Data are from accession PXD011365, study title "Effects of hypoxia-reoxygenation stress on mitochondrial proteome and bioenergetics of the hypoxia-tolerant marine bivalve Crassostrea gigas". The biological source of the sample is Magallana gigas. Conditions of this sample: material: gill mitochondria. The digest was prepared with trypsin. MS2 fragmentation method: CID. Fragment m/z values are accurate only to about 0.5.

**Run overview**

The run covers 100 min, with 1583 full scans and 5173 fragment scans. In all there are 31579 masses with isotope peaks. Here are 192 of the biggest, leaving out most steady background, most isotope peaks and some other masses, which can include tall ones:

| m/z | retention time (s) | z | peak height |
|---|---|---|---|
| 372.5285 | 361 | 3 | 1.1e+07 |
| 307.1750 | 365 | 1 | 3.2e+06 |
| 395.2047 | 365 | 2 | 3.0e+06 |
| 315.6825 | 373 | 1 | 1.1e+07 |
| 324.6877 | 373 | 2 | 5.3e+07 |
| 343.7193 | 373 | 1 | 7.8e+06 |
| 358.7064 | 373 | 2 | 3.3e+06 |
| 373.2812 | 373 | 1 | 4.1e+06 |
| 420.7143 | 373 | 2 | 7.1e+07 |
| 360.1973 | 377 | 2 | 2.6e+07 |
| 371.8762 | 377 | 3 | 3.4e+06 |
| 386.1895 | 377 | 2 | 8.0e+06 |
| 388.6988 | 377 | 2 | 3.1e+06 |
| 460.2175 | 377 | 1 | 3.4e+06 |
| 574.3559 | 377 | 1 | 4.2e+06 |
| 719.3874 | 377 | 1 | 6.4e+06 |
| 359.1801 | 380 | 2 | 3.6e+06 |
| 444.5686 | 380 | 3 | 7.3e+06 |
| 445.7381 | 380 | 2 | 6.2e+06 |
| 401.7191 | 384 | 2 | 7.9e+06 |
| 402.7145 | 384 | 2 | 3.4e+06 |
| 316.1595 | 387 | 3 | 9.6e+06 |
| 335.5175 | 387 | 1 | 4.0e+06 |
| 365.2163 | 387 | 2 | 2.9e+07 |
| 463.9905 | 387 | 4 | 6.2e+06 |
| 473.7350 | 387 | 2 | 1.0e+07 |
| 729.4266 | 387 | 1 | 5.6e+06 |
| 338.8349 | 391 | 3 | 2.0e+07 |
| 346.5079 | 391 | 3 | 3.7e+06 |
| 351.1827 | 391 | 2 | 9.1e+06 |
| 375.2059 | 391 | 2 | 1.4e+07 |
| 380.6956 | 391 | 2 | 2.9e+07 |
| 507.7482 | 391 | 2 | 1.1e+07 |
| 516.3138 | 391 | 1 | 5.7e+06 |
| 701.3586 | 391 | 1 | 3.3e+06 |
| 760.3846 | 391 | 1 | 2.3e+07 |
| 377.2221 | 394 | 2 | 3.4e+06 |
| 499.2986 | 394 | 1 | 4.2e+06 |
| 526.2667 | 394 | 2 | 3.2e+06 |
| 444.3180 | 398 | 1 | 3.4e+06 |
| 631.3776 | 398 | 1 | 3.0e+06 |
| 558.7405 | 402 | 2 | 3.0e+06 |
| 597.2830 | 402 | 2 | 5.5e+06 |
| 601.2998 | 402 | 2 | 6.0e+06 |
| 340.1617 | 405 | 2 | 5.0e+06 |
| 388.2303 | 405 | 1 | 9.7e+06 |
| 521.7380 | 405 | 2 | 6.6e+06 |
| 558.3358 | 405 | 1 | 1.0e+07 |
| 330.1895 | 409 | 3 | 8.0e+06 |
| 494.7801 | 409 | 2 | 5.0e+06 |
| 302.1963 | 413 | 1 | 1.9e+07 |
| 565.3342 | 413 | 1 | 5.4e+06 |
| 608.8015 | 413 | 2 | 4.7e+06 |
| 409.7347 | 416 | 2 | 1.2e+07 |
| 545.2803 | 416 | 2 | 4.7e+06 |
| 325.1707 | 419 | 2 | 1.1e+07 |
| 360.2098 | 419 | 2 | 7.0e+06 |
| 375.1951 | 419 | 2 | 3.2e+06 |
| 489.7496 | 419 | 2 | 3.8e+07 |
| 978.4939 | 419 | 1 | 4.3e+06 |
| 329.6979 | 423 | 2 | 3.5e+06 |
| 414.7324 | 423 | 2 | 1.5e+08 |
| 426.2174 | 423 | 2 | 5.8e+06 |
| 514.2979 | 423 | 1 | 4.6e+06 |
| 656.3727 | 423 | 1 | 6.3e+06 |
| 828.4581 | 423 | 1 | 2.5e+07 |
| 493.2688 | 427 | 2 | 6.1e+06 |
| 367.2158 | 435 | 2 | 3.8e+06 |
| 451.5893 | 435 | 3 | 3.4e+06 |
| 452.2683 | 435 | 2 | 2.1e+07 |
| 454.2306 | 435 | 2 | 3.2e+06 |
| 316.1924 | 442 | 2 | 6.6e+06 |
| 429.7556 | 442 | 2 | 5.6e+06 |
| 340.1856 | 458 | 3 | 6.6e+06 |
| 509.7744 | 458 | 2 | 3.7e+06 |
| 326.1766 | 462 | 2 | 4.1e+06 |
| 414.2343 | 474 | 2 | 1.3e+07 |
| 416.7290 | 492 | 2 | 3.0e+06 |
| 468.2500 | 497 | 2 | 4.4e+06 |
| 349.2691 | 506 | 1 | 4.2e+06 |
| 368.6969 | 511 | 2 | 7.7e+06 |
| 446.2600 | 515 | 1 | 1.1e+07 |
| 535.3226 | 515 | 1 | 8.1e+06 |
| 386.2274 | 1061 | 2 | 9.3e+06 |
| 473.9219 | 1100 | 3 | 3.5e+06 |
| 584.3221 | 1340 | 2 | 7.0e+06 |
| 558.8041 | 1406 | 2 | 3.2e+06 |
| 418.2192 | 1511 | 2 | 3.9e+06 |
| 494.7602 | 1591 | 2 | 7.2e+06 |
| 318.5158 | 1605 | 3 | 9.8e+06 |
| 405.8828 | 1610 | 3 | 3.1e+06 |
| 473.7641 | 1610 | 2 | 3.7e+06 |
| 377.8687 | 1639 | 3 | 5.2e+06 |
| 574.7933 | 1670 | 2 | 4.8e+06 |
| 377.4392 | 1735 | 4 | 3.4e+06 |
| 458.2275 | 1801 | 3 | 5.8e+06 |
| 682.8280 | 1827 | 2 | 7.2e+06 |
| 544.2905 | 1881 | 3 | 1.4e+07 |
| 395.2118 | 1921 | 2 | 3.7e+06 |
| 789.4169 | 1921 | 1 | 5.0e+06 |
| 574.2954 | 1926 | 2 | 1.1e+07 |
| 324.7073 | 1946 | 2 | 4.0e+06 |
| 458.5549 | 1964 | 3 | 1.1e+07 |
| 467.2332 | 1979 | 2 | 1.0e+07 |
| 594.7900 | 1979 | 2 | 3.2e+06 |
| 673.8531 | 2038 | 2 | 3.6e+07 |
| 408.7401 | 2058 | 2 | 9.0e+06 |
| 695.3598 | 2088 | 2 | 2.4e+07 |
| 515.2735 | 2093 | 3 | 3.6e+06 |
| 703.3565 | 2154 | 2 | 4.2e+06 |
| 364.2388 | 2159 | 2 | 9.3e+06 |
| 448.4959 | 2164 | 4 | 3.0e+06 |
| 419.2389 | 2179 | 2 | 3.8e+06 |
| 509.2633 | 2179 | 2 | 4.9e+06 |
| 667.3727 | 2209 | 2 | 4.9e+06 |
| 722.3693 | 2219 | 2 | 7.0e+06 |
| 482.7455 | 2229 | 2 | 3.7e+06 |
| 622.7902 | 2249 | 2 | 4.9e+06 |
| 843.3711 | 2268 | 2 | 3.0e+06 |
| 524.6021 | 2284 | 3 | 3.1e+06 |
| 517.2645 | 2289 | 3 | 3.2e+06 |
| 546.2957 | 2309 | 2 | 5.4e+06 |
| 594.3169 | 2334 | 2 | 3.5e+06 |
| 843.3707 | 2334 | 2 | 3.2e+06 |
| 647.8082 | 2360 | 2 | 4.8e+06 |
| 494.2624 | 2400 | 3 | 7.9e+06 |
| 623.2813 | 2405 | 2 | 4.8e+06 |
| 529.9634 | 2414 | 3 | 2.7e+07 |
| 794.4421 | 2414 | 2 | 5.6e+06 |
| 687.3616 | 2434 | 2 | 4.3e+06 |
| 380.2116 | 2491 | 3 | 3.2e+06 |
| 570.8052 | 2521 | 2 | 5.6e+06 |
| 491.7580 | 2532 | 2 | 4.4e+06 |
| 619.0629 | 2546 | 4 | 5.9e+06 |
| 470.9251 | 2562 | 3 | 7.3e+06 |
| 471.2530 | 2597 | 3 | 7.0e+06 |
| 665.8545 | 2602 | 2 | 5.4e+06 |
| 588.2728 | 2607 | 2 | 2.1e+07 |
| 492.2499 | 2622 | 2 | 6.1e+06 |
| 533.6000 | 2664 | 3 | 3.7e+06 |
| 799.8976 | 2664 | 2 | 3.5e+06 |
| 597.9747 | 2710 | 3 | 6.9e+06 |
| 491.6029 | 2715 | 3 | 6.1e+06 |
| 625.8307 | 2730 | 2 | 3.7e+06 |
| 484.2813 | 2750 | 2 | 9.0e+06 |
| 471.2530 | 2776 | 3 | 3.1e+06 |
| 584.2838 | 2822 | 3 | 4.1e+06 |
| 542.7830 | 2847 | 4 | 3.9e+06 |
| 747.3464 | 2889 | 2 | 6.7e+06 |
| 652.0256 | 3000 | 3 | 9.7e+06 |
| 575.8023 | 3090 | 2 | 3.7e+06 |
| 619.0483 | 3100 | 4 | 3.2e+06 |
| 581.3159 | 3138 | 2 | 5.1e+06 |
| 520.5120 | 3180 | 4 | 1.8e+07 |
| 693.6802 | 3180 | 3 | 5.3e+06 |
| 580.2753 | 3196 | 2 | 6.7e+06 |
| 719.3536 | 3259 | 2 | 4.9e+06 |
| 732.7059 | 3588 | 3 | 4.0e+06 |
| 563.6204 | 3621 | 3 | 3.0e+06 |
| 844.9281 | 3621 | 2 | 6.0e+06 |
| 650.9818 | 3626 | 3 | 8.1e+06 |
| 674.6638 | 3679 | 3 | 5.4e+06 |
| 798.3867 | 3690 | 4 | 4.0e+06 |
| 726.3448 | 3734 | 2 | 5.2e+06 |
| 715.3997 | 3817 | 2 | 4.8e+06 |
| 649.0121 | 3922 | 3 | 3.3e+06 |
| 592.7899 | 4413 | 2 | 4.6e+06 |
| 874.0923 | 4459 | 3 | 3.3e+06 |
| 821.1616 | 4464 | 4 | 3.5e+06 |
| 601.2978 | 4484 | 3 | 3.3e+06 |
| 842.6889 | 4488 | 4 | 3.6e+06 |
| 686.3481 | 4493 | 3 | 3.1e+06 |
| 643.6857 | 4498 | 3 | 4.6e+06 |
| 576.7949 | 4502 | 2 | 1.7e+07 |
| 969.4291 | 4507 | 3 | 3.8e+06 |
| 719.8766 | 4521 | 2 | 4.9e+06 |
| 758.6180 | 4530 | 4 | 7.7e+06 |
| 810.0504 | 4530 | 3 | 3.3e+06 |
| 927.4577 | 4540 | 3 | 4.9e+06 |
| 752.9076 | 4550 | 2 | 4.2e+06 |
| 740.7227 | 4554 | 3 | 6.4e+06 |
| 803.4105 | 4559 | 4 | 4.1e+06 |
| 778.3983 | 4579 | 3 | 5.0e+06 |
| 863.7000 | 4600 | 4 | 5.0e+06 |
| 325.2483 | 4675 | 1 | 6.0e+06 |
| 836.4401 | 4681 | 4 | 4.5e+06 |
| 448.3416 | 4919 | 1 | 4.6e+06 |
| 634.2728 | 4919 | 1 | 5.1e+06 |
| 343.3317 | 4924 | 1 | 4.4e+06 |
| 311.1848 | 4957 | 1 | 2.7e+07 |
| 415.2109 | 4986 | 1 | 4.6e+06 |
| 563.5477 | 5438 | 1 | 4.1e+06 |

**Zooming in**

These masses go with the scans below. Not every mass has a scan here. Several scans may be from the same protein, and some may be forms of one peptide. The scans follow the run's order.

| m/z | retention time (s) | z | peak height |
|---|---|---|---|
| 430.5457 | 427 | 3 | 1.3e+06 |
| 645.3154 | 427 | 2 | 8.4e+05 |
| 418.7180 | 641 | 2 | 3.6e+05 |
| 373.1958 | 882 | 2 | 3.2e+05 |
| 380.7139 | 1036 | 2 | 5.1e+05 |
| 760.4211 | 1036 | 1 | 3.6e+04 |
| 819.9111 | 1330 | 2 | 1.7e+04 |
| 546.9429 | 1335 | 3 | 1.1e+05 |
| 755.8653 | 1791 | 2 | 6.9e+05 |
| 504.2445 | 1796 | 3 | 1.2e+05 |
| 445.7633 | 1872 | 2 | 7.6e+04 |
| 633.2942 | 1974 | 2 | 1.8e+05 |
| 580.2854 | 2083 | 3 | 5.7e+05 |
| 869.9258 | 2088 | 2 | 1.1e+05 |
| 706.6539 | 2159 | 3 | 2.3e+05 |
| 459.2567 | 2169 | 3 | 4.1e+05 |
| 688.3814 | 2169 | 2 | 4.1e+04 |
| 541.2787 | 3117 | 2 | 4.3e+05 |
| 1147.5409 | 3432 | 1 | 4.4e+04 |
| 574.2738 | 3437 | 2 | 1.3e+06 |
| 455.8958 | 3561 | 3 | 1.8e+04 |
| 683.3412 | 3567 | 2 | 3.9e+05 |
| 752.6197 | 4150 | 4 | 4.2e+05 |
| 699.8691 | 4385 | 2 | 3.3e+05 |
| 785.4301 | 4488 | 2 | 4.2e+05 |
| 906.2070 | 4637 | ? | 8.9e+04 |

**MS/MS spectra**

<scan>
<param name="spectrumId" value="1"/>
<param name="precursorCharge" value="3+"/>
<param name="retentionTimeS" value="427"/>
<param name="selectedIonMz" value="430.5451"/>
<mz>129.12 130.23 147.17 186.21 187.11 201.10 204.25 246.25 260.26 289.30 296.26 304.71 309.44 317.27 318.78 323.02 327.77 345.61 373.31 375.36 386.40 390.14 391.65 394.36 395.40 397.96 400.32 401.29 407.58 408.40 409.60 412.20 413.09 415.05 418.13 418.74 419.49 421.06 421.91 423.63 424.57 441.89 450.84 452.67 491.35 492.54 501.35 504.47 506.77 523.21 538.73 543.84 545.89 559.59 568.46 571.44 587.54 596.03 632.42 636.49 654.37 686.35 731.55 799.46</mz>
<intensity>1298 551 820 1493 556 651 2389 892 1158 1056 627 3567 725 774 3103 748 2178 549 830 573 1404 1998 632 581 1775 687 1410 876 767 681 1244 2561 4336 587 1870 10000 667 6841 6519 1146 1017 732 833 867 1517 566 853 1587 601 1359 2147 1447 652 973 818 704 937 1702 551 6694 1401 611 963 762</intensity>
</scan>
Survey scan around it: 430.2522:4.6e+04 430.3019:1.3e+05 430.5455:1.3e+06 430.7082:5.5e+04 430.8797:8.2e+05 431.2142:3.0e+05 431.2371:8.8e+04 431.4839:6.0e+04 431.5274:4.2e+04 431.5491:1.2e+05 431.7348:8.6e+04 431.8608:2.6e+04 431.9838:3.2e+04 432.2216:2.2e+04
Peptide: ANHEAIYTTNR
Assignment confidence: 99%
From: Aminopeptidase N (A0A8W8MFB7, Magallana gigas)
Labelled peaks: 289.30 [y(2)]; 390.14 [y(3)]; 491.35 [y(4)]; 246.25 [y(4)^2]; 654.37 [y(5)]; 327.77 [y(5)^2]; 186.21 [b(2)]; 323.02 [b(3)]; 523.21 [b(5)]; 636.49 [b(6)]; 318.78 [b(6)^2]; 799.46 [b(7)]; 400.32 [b(7)^2]; 450.84 [b(8)^2]; 501.35 [b(9)^2]; 373.31 [y(3)-17]; 492.54 [y(4)+i]

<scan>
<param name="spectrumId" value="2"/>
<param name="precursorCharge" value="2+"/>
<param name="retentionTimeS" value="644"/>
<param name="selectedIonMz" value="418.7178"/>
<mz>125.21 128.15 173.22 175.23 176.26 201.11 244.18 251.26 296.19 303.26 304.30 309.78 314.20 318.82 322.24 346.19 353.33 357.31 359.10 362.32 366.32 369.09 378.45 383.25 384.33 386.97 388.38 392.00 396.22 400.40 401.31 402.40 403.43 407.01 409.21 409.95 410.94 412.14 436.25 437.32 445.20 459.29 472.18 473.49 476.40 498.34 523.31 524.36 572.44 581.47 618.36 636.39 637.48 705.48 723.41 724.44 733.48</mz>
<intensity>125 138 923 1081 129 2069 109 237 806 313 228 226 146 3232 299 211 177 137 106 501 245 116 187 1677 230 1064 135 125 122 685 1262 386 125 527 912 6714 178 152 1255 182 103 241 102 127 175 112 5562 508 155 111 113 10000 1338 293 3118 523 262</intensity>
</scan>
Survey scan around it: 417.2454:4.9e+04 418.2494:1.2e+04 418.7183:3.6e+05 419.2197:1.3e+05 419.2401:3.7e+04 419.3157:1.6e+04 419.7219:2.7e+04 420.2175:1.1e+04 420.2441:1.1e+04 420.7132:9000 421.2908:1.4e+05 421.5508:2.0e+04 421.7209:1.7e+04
Peptide: ISLSNM(ox)R
Assignment confidence: 99%
From: Aminopeptidase N (A0A8W8MFB7, Magallana gigas)
Labelled peaks: 175.23 [y(1)]; 322.24 [y(2)]; 436.25 [y(3)]; 523.31 [y(4)]; 636.39 [y(5)]; 318.82 [y(5)^2]; 723.41 [y(6)]; 362.32 [y(6)^2]; 201.11 [b(2)]; 401.31 [b(4)]; 309.78 [y(5)-18^2]; 705.48 [y(6)-18]; 296.19 [b(3)-18]; 383.25 [b(4)-18]; 173.22 [a(2)]; 409.95 [p-18^2]; 384.33 [b(4)-18+i]; 402.40 [b(4)+i]; 437.32 [y(3)+i]; 524.36 [y(4)+i]; 637.48 [y(5)+i]; 724.44 [y(6)+i]

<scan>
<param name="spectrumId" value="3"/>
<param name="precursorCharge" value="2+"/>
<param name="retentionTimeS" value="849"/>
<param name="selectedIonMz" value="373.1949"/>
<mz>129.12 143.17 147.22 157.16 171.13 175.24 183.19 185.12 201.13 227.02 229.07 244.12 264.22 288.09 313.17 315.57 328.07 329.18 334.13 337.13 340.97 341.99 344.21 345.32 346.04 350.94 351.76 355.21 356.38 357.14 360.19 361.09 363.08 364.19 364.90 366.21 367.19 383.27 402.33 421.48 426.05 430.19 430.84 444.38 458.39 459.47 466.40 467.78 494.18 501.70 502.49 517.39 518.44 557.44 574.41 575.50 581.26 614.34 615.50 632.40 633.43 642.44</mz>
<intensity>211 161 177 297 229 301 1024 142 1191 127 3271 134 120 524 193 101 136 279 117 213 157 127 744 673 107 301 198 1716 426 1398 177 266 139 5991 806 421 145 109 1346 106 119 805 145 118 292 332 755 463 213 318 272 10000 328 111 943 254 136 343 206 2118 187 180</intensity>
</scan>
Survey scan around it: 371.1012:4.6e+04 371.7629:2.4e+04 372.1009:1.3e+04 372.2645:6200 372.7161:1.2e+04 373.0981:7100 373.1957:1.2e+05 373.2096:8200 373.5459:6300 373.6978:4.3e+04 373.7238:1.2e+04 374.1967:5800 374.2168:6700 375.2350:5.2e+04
Peptide: LDDGGLR
Assignment confidence: 99%
From: Aminopeptidase N (A0A8W8MFB7, Magallana gigas)
Labelled peaks: 175.24 [y(1)]; 345.32 [y(3)]; 402.33 [y(4)]; 517.39 [y(5)]; 632.40 [y(6)]; 229.07 [b(2)]; 344.21 [b(3)]; 458.39 [b(5)]; 157.16 [y(1)-18]; 614.34 [y(6)-18]; 201.13 [a(2)]; 364.19 [p-18^2]; 518.44 [y(5)+i]; 633.43 [y(6)+i]

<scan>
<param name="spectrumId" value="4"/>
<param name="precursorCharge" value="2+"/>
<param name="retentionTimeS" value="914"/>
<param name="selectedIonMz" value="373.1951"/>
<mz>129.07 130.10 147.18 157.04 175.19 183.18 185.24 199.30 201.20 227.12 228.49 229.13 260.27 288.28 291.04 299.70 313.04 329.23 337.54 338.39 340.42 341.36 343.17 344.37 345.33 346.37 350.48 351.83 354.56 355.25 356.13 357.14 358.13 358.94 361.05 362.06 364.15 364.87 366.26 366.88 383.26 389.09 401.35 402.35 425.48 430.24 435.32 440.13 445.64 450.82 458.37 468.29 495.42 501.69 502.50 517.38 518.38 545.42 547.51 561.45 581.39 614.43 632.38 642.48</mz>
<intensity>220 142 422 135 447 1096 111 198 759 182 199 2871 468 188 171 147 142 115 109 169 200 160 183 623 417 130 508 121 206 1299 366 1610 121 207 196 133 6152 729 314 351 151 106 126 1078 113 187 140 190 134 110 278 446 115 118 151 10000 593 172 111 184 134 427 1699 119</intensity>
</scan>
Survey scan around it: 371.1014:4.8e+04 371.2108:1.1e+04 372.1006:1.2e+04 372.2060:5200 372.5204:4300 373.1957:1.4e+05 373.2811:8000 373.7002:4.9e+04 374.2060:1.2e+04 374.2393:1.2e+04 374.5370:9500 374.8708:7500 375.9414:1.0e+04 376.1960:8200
Same precursor as scan 3. Shared peaks include scan 3's b(2), b(3), b(5), y(1), y(3), y(4), y(5) and y(6).
Peptide: LDDGGLR
Assignment confidence: 99%
From: Aminopeptidase N (A0A8W8MFB7, Magallana gigas)
Labelled peaks: 175.19 [y(1)]; 345.33 [y(3)]; 402.35 [y(4)]; 517.38 [y(5)]; 632.38 [y(6)]; 229.13 [b(2)]; 344.37 [b(3)]; 458.37 [b(5)]; 614.43 [y(6)-18]; 201.20 [a(2)]; 364.15 [p-18^2]; 518.38 [y(5)+i]

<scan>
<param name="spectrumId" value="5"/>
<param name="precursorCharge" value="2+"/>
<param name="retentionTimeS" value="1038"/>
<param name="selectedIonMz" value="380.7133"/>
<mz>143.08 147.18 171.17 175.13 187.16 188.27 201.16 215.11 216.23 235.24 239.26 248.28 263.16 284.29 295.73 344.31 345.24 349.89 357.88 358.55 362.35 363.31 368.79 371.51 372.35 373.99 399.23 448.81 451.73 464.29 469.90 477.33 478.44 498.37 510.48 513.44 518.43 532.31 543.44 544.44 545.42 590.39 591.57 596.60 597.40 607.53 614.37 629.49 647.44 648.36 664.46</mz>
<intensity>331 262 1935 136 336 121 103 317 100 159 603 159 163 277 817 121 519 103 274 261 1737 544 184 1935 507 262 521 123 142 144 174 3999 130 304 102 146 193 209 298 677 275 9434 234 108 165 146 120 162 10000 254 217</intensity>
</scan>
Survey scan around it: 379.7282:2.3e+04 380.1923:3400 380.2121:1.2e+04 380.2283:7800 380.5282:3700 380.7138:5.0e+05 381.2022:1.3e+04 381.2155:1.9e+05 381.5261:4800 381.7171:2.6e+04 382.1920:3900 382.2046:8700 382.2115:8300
Peptide: LGLDNTK
Assignment confidence: 99%
From: Aminopeptidase N (A0A8W8MFB7, Magallana gigas)
Labelled peaks: 147.18 [y(1)]; 362.35 [y(3)]; 477.33 [y(4)]; 239.26 [y(4)^2]; 590.39 [y(5)]; 295.73 [y(5)^2]; 647.44 [y(6)]; 171.17 [b(2)]; 284.29 [b(3)]; 399.23 [b(4)]; 345.24 [y(3)-17]; 371.51 [p-18^2]; 363.31 [y(3)+i]; 478.44 [y(4)+i]; 591.57 [y(5)+i]; 648.36 [y(6)+i]

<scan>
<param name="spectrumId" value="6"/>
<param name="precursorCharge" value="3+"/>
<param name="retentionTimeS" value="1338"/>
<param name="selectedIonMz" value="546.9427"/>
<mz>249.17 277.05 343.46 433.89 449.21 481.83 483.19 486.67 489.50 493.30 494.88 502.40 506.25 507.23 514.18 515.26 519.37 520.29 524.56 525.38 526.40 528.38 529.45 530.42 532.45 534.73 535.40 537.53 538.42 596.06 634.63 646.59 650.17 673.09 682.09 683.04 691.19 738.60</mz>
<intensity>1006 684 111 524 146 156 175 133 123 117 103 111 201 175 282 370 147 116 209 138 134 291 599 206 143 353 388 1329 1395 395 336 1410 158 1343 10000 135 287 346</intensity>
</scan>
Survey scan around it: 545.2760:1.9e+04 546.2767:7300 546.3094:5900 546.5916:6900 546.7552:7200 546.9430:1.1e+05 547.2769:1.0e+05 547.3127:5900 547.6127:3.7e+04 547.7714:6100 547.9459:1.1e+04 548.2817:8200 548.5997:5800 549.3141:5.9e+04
Peptide: YLATTQM(ox)EPVDARK
Assignment confidence: 90%
From: Aminopeptidase N (A0A8W8MFB7, Magallana gigas)
Labelled peaks: 596.06 [y(10)^2]; 646.59 [y(11)^2]; 682.09 [y(12)^2]; 277.05 [b(2)]; 673.09 [y(12)-18^2]; 249.17 [a(2)]

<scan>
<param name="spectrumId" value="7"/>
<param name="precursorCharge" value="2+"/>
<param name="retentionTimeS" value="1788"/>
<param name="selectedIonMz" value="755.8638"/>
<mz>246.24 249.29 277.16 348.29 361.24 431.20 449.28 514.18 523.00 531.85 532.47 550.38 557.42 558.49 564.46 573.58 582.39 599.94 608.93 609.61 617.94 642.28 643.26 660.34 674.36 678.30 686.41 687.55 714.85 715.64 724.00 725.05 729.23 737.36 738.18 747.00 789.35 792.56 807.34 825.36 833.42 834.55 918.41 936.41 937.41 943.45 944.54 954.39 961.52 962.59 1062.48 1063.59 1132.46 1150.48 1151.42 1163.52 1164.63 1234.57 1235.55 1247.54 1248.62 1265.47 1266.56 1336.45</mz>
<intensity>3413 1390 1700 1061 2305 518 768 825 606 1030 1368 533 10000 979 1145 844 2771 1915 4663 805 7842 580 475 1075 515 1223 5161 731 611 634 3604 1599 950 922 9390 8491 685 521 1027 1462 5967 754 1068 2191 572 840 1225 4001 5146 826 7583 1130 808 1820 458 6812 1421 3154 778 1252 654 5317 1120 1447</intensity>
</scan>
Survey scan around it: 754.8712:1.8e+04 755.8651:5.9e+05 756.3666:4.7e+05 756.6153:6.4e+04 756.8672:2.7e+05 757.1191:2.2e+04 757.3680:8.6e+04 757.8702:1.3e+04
Against scan 6, this peptide measures about 128.09 Da lighter. Recurring here: scan 6's b(2). Moved by the same mass, divided by the ion's charge: that scan's y(10)^2 to 531.85 (y(9)^2 here), y(11)^2 to 582.39 (y(10)^2 here), y(12)^2 to 617.94 (y(11)^2 here).
Peptide: YLATTQM(ox)EPVDAR
Assignment confidence: 99%
From: Aminopeptidase N (A0A8W8MFB7, Magallana gigas)
Labelled peaks: 246.24 [y(2)]; 361.24 [y(3)]; 557.42 [y(5)]; 686.41 [y(6)]; 833.42 [y(7)]; 961.52 [y(8)]; 1062.48 [y(9)]; 531.85 [y(9)^2]; 1163.52 [y(10)]; 582.39 [y(10)^2]; 1234.57 [y(11)]; 617.94 [y(11)^2]; 674.36 [y(12)^2]; 277.16 [b(2)]; 348.29 [b(3)]; 449.28 [b(4)]; 550.38 [b(5)]; 678.30 [b(6)]; 825.36 [b(7)]; 954.39 [b(8)]; 1150.48 [b(10)]; 1265.47 [b(11)]; 1336.45 [b(12)]; 943.45 [y(8)-18]; 431.20 [b(4)-18]; 660.34 [b(6)-18]; 807.34 [b(7)-18]; 936.41 [b(8)-18]; 1132.46 [b(10)-18]; 1247.54 [b(11)-18]; 249.29 [a(2)]; 747.00 [p-18^2]; 558.49 [y(5)+i]; 687.55 [y(6)+i]; 834.55 [y(7)+i]; 962.59 [y(8)+i]; 1063.59 [y(9)+i]; 1151.42 [b(10)+i]; 1164.63 [y(10)+i]; 1235.55 [y(11)+i]; 1266.56 [b(11)+i]

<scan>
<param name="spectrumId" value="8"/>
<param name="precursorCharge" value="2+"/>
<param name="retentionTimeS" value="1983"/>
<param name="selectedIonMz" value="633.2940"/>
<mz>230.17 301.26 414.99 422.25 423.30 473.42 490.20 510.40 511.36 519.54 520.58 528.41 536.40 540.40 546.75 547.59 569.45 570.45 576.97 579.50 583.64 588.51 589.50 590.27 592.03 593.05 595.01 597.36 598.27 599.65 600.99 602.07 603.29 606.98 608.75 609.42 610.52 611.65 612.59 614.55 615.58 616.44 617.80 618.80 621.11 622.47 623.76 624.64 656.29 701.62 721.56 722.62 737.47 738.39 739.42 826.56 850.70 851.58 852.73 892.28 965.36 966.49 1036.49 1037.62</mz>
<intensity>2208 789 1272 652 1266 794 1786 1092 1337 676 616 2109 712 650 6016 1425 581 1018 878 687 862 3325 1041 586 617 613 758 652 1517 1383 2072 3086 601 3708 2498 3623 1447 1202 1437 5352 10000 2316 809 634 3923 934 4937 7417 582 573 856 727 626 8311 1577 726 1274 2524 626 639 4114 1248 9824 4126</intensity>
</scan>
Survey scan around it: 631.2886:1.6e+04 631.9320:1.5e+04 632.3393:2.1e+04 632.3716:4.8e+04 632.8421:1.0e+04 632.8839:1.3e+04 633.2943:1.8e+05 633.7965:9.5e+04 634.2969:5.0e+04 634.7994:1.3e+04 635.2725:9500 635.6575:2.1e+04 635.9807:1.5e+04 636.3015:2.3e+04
Peptide: TQANIEWM(ox)EK
Assignment confidence: 99%
From: Aminopeptidase N (A0A8W8MFB7, Magallana gigas)
Labelled peaks: 423.30 [y(3)]; 609.42 [y(4)]; 738.39 [y(5)]; 851.58 [y(6)]; 965.36 [y(7)]; 1036.49 [y(8)]; 230.17 [b(2)]; 301.26 [b(3)]; 528.41 [b(5)]; 510.40 [b(5)-18]; 511.36 [b(5)-17]; 826.56 [b(7)-17]; 624.64 [p-18^2]; 610.52 [y(4)+i]; 739.42 [y(5)+i]; 852.73 [y(6)+i]; 966.49 [y(7)+i]; 1037.62 [y(8)+i]

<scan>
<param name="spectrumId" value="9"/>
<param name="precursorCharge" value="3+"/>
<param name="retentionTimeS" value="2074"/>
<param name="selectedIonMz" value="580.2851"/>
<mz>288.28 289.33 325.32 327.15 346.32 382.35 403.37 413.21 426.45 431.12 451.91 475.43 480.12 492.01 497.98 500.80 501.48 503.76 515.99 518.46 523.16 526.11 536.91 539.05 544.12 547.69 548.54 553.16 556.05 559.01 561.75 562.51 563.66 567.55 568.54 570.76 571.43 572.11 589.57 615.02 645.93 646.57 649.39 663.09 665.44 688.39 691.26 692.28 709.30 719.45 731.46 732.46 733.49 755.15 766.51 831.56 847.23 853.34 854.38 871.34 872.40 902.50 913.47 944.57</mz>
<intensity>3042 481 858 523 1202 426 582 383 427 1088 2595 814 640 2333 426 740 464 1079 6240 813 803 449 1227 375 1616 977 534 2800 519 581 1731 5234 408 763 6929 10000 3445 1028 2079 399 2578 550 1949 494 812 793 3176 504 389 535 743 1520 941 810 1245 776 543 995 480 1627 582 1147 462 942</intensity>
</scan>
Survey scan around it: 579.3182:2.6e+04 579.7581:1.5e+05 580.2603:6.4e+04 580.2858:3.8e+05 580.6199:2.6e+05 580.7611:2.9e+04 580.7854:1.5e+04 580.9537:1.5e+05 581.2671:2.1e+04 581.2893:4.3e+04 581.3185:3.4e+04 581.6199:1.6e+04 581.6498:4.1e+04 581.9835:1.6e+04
Peptide: ETAM(ox)LFKPGVSSEGNR
Assignment confidence: 99%
From: Aminopeptidase N (A0A8W8MFB7, Magallana gigas)
Labelled peaks: 346.32 [y(3)]; 475.43 [y(4)]; 649.39 [y(6)]; 325.32 [y(6)^2]; 403.37 [y(8)^2]; 902.50 [y(9)]; 451.91 [y(9)^2]; 515.99 [y(10)^2]; 645.93 [y(12)^2]; 719.45 [y(13)^2]; 755.15 [y(14)^2]; 503.76 [y(14)^3]; 731.46 [y(7)-17]; 536.91 [b(10)-18^2]; 562.51 [y(5) or b(5)]; 589.57 [y(11)^2 or b(11)^2]

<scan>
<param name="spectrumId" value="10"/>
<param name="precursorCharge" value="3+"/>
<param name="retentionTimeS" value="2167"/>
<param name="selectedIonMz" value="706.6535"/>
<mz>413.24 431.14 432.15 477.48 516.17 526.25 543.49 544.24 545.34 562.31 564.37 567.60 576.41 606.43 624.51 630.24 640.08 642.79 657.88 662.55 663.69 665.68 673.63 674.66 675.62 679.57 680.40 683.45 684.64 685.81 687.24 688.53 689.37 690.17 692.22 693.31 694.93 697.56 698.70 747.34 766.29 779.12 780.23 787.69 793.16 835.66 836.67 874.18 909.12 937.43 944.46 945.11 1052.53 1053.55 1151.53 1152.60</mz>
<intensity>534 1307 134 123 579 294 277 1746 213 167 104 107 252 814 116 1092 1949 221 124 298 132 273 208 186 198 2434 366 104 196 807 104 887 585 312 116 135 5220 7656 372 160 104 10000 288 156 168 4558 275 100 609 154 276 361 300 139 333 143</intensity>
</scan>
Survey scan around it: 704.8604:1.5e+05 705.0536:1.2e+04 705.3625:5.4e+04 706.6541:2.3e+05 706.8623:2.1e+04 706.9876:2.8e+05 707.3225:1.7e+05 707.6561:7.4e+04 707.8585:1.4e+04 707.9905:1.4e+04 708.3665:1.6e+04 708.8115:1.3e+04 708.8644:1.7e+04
Peptide: ETAM(ox)LYDPVM(ox)SSESNKQR
Assignment confidence: 99%
From: Aminopeptidase N (A0A8W8MFB7, Magallana gigas)
Labelled peaks: 640.08 [y(11)^2]; 697.56 [y(12)^2]; 779.12 [y(13)^2]; 835.66 [y(14)^2]; 606.43 [y(15)^3]; 944.46 [y(16)^2]; 630.24 [y(16)^3]; 679.57 [b(12)^2]; 413.24 [y(3)-18]; 688.53 [y(12)-18^2]; 544.24 [b(5)-18]; 431.14 [y(3) or b(4)-18]

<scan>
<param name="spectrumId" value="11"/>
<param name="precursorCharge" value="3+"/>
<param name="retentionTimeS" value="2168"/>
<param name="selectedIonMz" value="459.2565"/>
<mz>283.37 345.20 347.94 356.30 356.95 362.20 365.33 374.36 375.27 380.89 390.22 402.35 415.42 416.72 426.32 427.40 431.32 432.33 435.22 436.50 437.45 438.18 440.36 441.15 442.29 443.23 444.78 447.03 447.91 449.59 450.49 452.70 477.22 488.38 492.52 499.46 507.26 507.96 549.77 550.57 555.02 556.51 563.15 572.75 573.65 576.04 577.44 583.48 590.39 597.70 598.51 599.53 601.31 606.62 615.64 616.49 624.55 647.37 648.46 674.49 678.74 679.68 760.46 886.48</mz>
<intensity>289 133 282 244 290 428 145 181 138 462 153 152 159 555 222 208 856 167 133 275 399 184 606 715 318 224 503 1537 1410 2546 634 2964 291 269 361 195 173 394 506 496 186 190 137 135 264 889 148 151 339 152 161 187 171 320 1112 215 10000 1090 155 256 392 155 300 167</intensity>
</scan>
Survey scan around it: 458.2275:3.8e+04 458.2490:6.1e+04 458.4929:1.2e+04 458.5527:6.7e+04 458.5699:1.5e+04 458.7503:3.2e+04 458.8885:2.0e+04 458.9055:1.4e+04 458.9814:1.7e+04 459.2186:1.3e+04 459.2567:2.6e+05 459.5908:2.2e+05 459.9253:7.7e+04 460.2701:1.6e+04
Compared with scan 5, the neutral mass is about 615.34 Da heavier. Shared peaks include that scan's y(3), y(4), y(5) and y(6).
Peptide: KPFDKLGLDNTK
Assignment confidence: 99%
From: Aminopeptidase N (A0A8W8MFB7, Magallana gigas)
Labelled peaks: 362.20 [y(3)]; 477.22 [y(4)]; 590.39 [y(5)]; 647.37 [y(6)]; 760.46 [y(7)]; 380.89 [y(7)^2]; 444.78 [y(8)^2]; 576.04 [y(10)^2]; 624.55 [y(11)^2]; 488.38 [b(4)]; 507.96 [b(9)^2]; 615.64 [b(11)^2 or y(11)-18^2]; 648.46 [y(6)+i]

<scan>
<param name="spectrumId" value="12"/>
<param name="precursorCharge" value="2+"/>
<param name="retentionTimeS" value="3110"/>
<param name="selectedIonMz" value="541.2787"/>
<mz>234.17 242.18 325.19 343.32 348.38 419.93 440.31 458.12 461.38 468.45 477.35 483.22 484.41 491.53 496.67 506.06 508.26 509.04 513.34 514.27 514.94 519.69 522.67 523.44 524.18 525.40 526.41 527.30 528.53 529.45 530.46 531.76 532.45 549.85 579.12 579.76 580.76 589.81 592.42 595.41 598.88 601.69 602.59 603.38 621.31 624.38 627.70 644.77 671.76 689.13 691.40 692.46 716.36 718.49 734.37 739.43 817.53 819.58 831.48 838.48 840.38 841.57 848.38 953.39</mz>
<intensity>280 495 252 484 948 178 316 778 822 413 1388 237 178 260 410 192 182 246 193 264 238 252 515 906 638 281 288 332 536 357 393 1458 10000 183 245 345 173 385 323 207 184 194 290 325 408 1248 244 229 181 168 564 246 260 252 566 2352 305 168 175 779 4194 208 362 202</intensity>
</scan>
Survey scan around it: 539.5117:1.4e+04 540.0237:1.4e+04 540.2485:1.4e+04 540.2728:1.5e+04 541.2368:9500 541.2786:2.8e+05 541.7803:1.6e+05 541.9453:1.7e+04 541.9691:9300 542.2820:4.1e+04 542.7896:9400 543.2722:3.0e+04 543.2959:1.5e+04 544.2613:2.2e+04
Peptide: AGLTDYLNSK
Assignment confidence: 99%
From: Aminopeptidase N (A0A8W8MFB7, Magallana gigas)
Labelled peaks: 234.17 [y(2)]; 348.38 [y(3)]; 461.38 [y(4)]; 624.38 [y(5)]; 739.43 [y(6)]; 840.38 [y(7)]; 953.39 [y(8)]; 477.35 [y(8)^2]; 242.18 [b(3)]; 343.32 [b(4)]; 458.12 [b(5)]; 621.31 [b(6)]; 734.37 [b(7)]; 848.38 [b(8)]; 325.19 [b(4)-18]; 440.31 [b(5)-18]; 603.38 [b(6)-18]; 716.36 [b(7)-18]; 532.45 [p-18^2]; 841.57 [y(7)+i]

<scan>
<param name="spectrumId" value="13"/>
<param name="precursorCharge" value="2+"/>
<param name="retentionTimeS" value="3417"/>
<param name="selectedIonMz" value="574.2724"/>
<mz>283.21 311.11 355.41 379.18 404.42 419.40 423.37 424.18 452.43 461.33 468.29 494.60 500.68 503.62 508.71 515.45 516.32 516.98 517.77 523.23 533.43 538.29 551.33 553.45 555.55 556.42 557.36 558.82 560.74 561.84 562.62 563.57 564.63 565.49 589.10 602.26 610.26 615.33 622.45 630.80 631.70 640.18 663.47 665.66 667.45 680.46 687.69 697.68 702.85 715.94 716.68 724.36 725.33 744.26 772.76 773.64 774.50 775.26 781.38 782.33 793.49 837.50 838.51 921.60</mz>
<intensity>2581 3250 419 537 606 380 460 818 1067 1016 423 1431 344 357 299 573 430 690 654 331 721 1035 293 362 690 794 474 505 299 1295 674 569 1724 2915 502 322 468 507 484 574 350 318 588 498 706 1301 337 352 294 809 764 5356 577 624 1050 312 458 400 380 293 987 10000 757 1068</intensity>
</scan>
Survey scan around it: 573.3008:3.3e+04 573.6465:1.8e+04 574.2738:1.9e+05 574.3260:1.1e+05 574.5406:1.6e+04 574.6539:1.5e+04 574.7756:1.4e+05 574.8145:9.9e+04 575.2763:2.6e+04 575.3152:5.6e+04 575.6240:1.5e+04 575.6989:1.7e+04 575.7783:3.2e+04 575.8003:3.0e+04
Peptide: FYLGEDTFR
Assignment confidence: 99%
From: Aminopeptidase N (A0A8W8MFB7, Magallana gigas)
Labelled peaks: 423.37 [y(3)]; 538.29 [y(4)]; 667.45 [y(5)]; 724.36 [y(6)]; 837.50 [y(7)]; 311.11 [b(2)]; 424.18 [b(3)]; 610.26 [b(5)]; 283.21 [a(2)]; 565.49 [p-18^2]; 838.51 [y(7)+i]

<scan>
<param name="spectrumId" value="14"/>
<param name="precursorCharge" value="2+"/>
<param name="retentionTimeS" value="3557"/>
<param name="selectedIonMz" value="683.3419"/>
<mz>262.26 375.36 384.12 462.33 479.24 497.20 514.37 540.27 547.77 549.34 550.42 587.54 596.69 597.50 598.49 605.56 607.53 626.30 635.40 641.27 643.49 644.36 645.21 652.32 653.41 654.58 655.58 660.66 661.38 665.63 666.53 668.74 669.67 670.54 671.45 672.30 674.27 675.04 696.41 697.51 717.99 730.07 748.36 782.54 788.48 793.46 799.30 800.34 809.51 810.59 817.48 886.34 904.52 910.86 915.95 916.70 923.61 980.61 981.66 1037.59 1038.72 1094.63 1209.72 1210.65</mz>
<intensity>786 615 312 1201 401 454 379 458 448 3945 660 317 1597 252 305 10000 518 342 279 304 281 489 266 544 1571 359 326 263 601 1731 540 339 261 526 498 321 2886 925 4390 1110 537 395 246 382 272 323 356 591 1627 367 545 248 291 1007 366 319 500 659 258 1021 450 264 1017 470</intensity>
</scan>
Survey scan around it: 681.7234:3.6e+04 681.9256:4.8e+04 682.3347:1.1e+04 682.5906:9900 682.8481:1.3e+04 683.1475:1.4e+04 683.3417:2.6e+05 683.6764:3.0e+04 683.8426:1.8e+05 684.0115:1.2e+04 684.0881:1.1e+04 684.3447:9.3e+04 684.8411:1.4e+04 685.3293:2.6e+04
Peptide: GVN(deam)GGGNLFSSLSR
Assignment confidence: 99%
From: Aminopeptidase N (A0A8W8MFB7, Magallana gigas)
Labelled peaks: 262.26 [y(2)]; 375.36 [y(3)]; 462.33 [y(4)]; 549.34 [y(5)]; 696.41 [y(6)]; 809.51 [y(7)]; 923.61 [y(8)]; 980.61 [y(9)]; 1037.59 [y(10)]; 1094.63 [y(11)]; 1209.72 [y(12)]; 605.56 [y(12)^2]; 670.54 [b(8)]; 817.48 [b(9)]; 904.52 [b(10)]; 540.27 [b(7)-17]; 652.32 [b(8)-18]; 653.41 [b(8)-17]; 674.27 [p-18^2]; 550.42 [y(5)+i]; 654.58 [b(8)-17+i]; 697.51 [y(6)+i]; 810.59 [y(7)+i]; 981.66 [y(9)+i]; 1038.72 [y(10)+i]; 1210.65 [y(12)+i]

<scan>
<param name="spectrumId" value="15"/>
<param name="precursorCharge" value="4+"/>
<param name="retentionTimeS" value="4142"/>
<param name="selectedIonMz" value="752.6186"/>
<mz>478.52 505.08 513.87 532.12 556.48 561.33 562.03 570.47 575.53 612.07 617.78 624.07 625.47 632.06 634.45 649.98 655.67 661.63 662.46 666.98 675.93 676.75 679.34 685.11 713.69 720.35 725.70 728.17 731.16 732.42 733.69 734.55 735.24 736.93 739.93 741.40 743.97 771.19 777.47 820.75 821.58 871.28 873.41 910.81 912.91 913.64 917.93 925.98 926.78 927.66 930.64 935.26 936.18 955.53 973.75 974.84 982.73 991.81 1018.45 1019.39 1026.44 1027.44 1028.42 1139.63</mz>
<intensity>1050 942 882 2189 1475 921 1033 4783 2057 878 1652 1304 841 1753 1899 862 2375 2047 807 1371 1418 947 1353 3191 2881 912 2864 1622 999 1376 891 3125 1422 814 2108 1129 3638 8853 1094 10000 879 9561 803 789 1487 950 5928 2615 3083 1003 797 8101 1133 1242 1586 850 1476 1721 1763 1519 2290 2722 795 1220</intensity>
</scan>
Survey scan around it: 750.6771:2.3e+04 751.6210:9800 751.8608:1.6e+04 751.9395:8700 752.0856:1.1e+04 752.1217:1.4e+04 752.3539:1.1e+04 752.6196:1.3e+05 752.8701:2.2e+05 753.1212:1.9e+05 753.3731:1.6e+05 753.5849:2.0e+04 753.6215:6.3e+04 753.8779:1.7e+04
Peptide: SNQLHM(ox)DIALQTVDYLSNERDYIPR
Assignment confidence: 99%
From: Aminopeptidase N (A0A8W8MFB7, Magallana gigas)
Labelled peaks: 771.19 [y(12)^2]; 871.28 [y(14)^2]; 935.26 [y(15)^2]; 991.81 [y(16)^2]; 955.53 [b(8)]; 478.52 [b(8)^2]; 1026.44 [b(9)]; 513.87 [b(9)^2]; 1139.63 [b(10)]; 570.47 [b(10)^2]; 634.45 [b(11)^2]; 734.55 [b(13)^2]; 873.41 [b(15)^2]; 973.75 [b(17)^2]; 685.11 [b(12)^2 or y(17)^3]; 820.75 [y(13)^2 or b(21)^3]

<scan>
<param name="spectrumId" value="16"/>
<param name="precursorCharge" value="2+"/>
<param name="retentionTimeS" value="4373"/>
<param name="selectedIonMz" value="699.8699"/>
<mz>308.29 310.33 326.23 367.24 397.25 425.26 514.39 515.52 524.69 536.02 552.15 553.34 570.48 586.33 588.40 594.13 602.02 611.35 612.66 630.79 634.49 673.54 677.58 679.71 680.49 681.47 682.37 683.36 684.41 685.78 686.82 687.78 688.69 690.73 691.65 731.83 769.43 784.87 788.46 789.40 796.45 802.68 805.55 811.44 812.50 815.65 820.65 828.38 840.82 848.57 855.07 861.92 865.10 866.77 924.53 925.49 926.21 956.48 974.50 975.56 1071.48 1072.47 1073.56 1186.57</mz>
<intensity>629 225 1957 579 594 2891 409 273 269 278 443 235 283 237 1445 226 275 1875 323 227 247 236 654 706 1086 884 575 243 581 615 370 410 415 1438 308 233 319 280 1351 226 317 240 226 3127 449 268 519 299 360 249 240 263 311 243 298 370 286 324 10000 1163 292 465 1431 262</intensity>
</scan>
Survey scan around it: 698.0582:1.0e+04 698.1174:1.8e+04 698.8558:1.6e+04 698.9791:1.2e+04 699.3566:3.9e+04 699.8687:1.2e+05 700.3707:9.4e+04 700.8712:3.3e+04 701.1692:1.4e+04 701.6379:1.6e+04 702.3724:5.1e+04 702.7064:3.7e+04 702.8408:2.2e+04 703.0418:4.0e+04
Peptide: DPLVYISPFGYK
Assignment confidence: 99%
From: Aminopeptidase N (A0A8W8MFB7, Magallana gigas)
Labelled peaks: 310.33 [y(2)]; 367.24 [y(3)]; 514.39 [y(4)]; 611.35 [y(5)]; 811.44 [y(7)]; 974.50 [y(8)]; 1073.56 [y(9)]; 326.23 [b(3)]; 425.26 [b(4)]; 588.40 [b(5)]; 788.46 [b(7)]; 956.48 [y(8)-18]; 1071.48 [b(10)-18]; 690.73 [p-18^2]; 789.40 [b(7)+i]; 812.50 [y(7)+i]; 975.56 [y(8)+i]

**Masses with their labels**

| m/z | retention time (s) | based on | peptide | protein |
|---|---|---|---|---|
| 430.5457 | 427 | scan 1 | ANHEAIYTTNR | Aminopeptidase N (A0A8W8MFB7) |
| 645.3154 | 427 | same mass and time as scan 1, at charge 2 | ANHEAIYTTNR | Aminopeptidase N (A0A8W8MFB7) |
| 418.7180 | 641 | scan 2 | ISLSNM(ox)R | Aminopeptidase N (A0A8W8MFB7) |
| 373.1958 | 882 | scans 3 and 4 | LDDGGLR | Aminopeptidase N (A0A8W8MFB7) |
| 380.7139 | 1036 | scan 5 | LGLDNTK | Aminopeptidase N (A0A8W8MFB7) |
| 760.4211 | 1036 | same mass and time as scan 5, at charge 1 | LGLDNTK | Aminopeptidase N (A0A8W8MFB7) |
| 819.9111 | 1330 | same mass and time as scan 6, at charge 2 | YLATTQM(ox)EPVDARK | Aminopeptidase N (A0A8W8MFB7) |
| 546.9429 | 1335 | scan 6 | YLATTQM(ox)EPVDARK | Aminopeptidase N (A0A8W8MFB7) |
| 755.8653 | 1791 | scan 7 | YLATTQM(ox)EPVDAR | Aminopeptidase N (A0A8W8MFB7) |
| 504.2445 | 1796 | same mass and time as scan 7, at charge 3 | YLATTQM(ox)EPVDAR | Aminopeptidase N (A0A8W8MFB7) |
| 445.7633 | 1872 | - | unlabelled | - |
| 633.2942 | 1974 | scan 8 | TQANIEWM(ox)EK | Aminopeptidase N (A0A8W8MFB7) |
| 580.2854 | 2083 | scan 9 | ETAM(ox)LFKPGVSSEGNR | Aminopeptidase N (A0A8W8MFB7) |
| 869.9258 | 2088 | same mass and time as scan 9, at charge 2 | ETAM(ox)LFKPGVSSEGNR | Aminopeptidase N (A0A8W8MFB7) |
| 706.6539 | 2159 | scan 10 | ETAM(ox)LYDPVM(ox)SSESNKQR | Aminopeptidase N (A0A8W8MFB7) |
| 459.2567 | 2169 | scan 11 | KPFDKLGLDNTK | Aminopeptidase N (A0A8W8MFB7) |
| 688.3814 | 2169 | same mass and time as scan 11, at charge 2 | KPFDKLGLDNTK | Aminopeptidase N (A0A8W8MFB7) |
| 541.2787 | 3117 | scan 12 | AGLTDYLNSK | Aminopeptidase N (A0A8W8MFB7) |
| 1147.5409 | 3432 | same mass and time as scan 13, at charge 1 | FYLGEDTFR | Aminopeptidase N (A0A8W8MFB7) |
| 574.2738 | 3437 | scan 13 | FYLGEDTFR | Aminopeptidase N (A0A8W8MFB7) |
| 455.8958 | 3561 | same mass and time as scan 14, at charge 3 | GVN(deam)GGGNLFSSLSR | Aminopeptidase N (A0A8W8MFB7) |
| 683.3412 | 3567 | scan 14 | GVN(deam)GGGNLFSSLSR | Aminopeptidase N (A0A8W8MFB7) |
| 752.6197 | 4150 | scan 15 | SNQLHM(ox)DIALQTVDYLSNERDYIPR | Aminopeptidase N (A0A8W8MFB7) |
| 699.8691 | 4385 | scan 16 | DPLVYISPFGYK | Aminopeptidase N (A0A8W8MFB7) |
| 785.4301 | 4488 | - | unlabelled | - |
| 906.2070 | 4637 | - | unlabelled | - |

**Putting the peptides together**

- Scans 1, 2, 3, 4, 5, 6, 7, 8, 9, 10, 11, 12, 13, 14, 15 and 16: 15 peptides of Aminopeptidase N (A0A8W8MFB7, Magallana gigas). These scans cover residues 2040-2053, 2078-2084, 2193-2210, 2315-2333, 2381-2387, 2482-2492, 2562-2573, 2770-2779, 2865-2878, 3082-3097, 3292-3303 and 3397-3421 of its 3686 residues.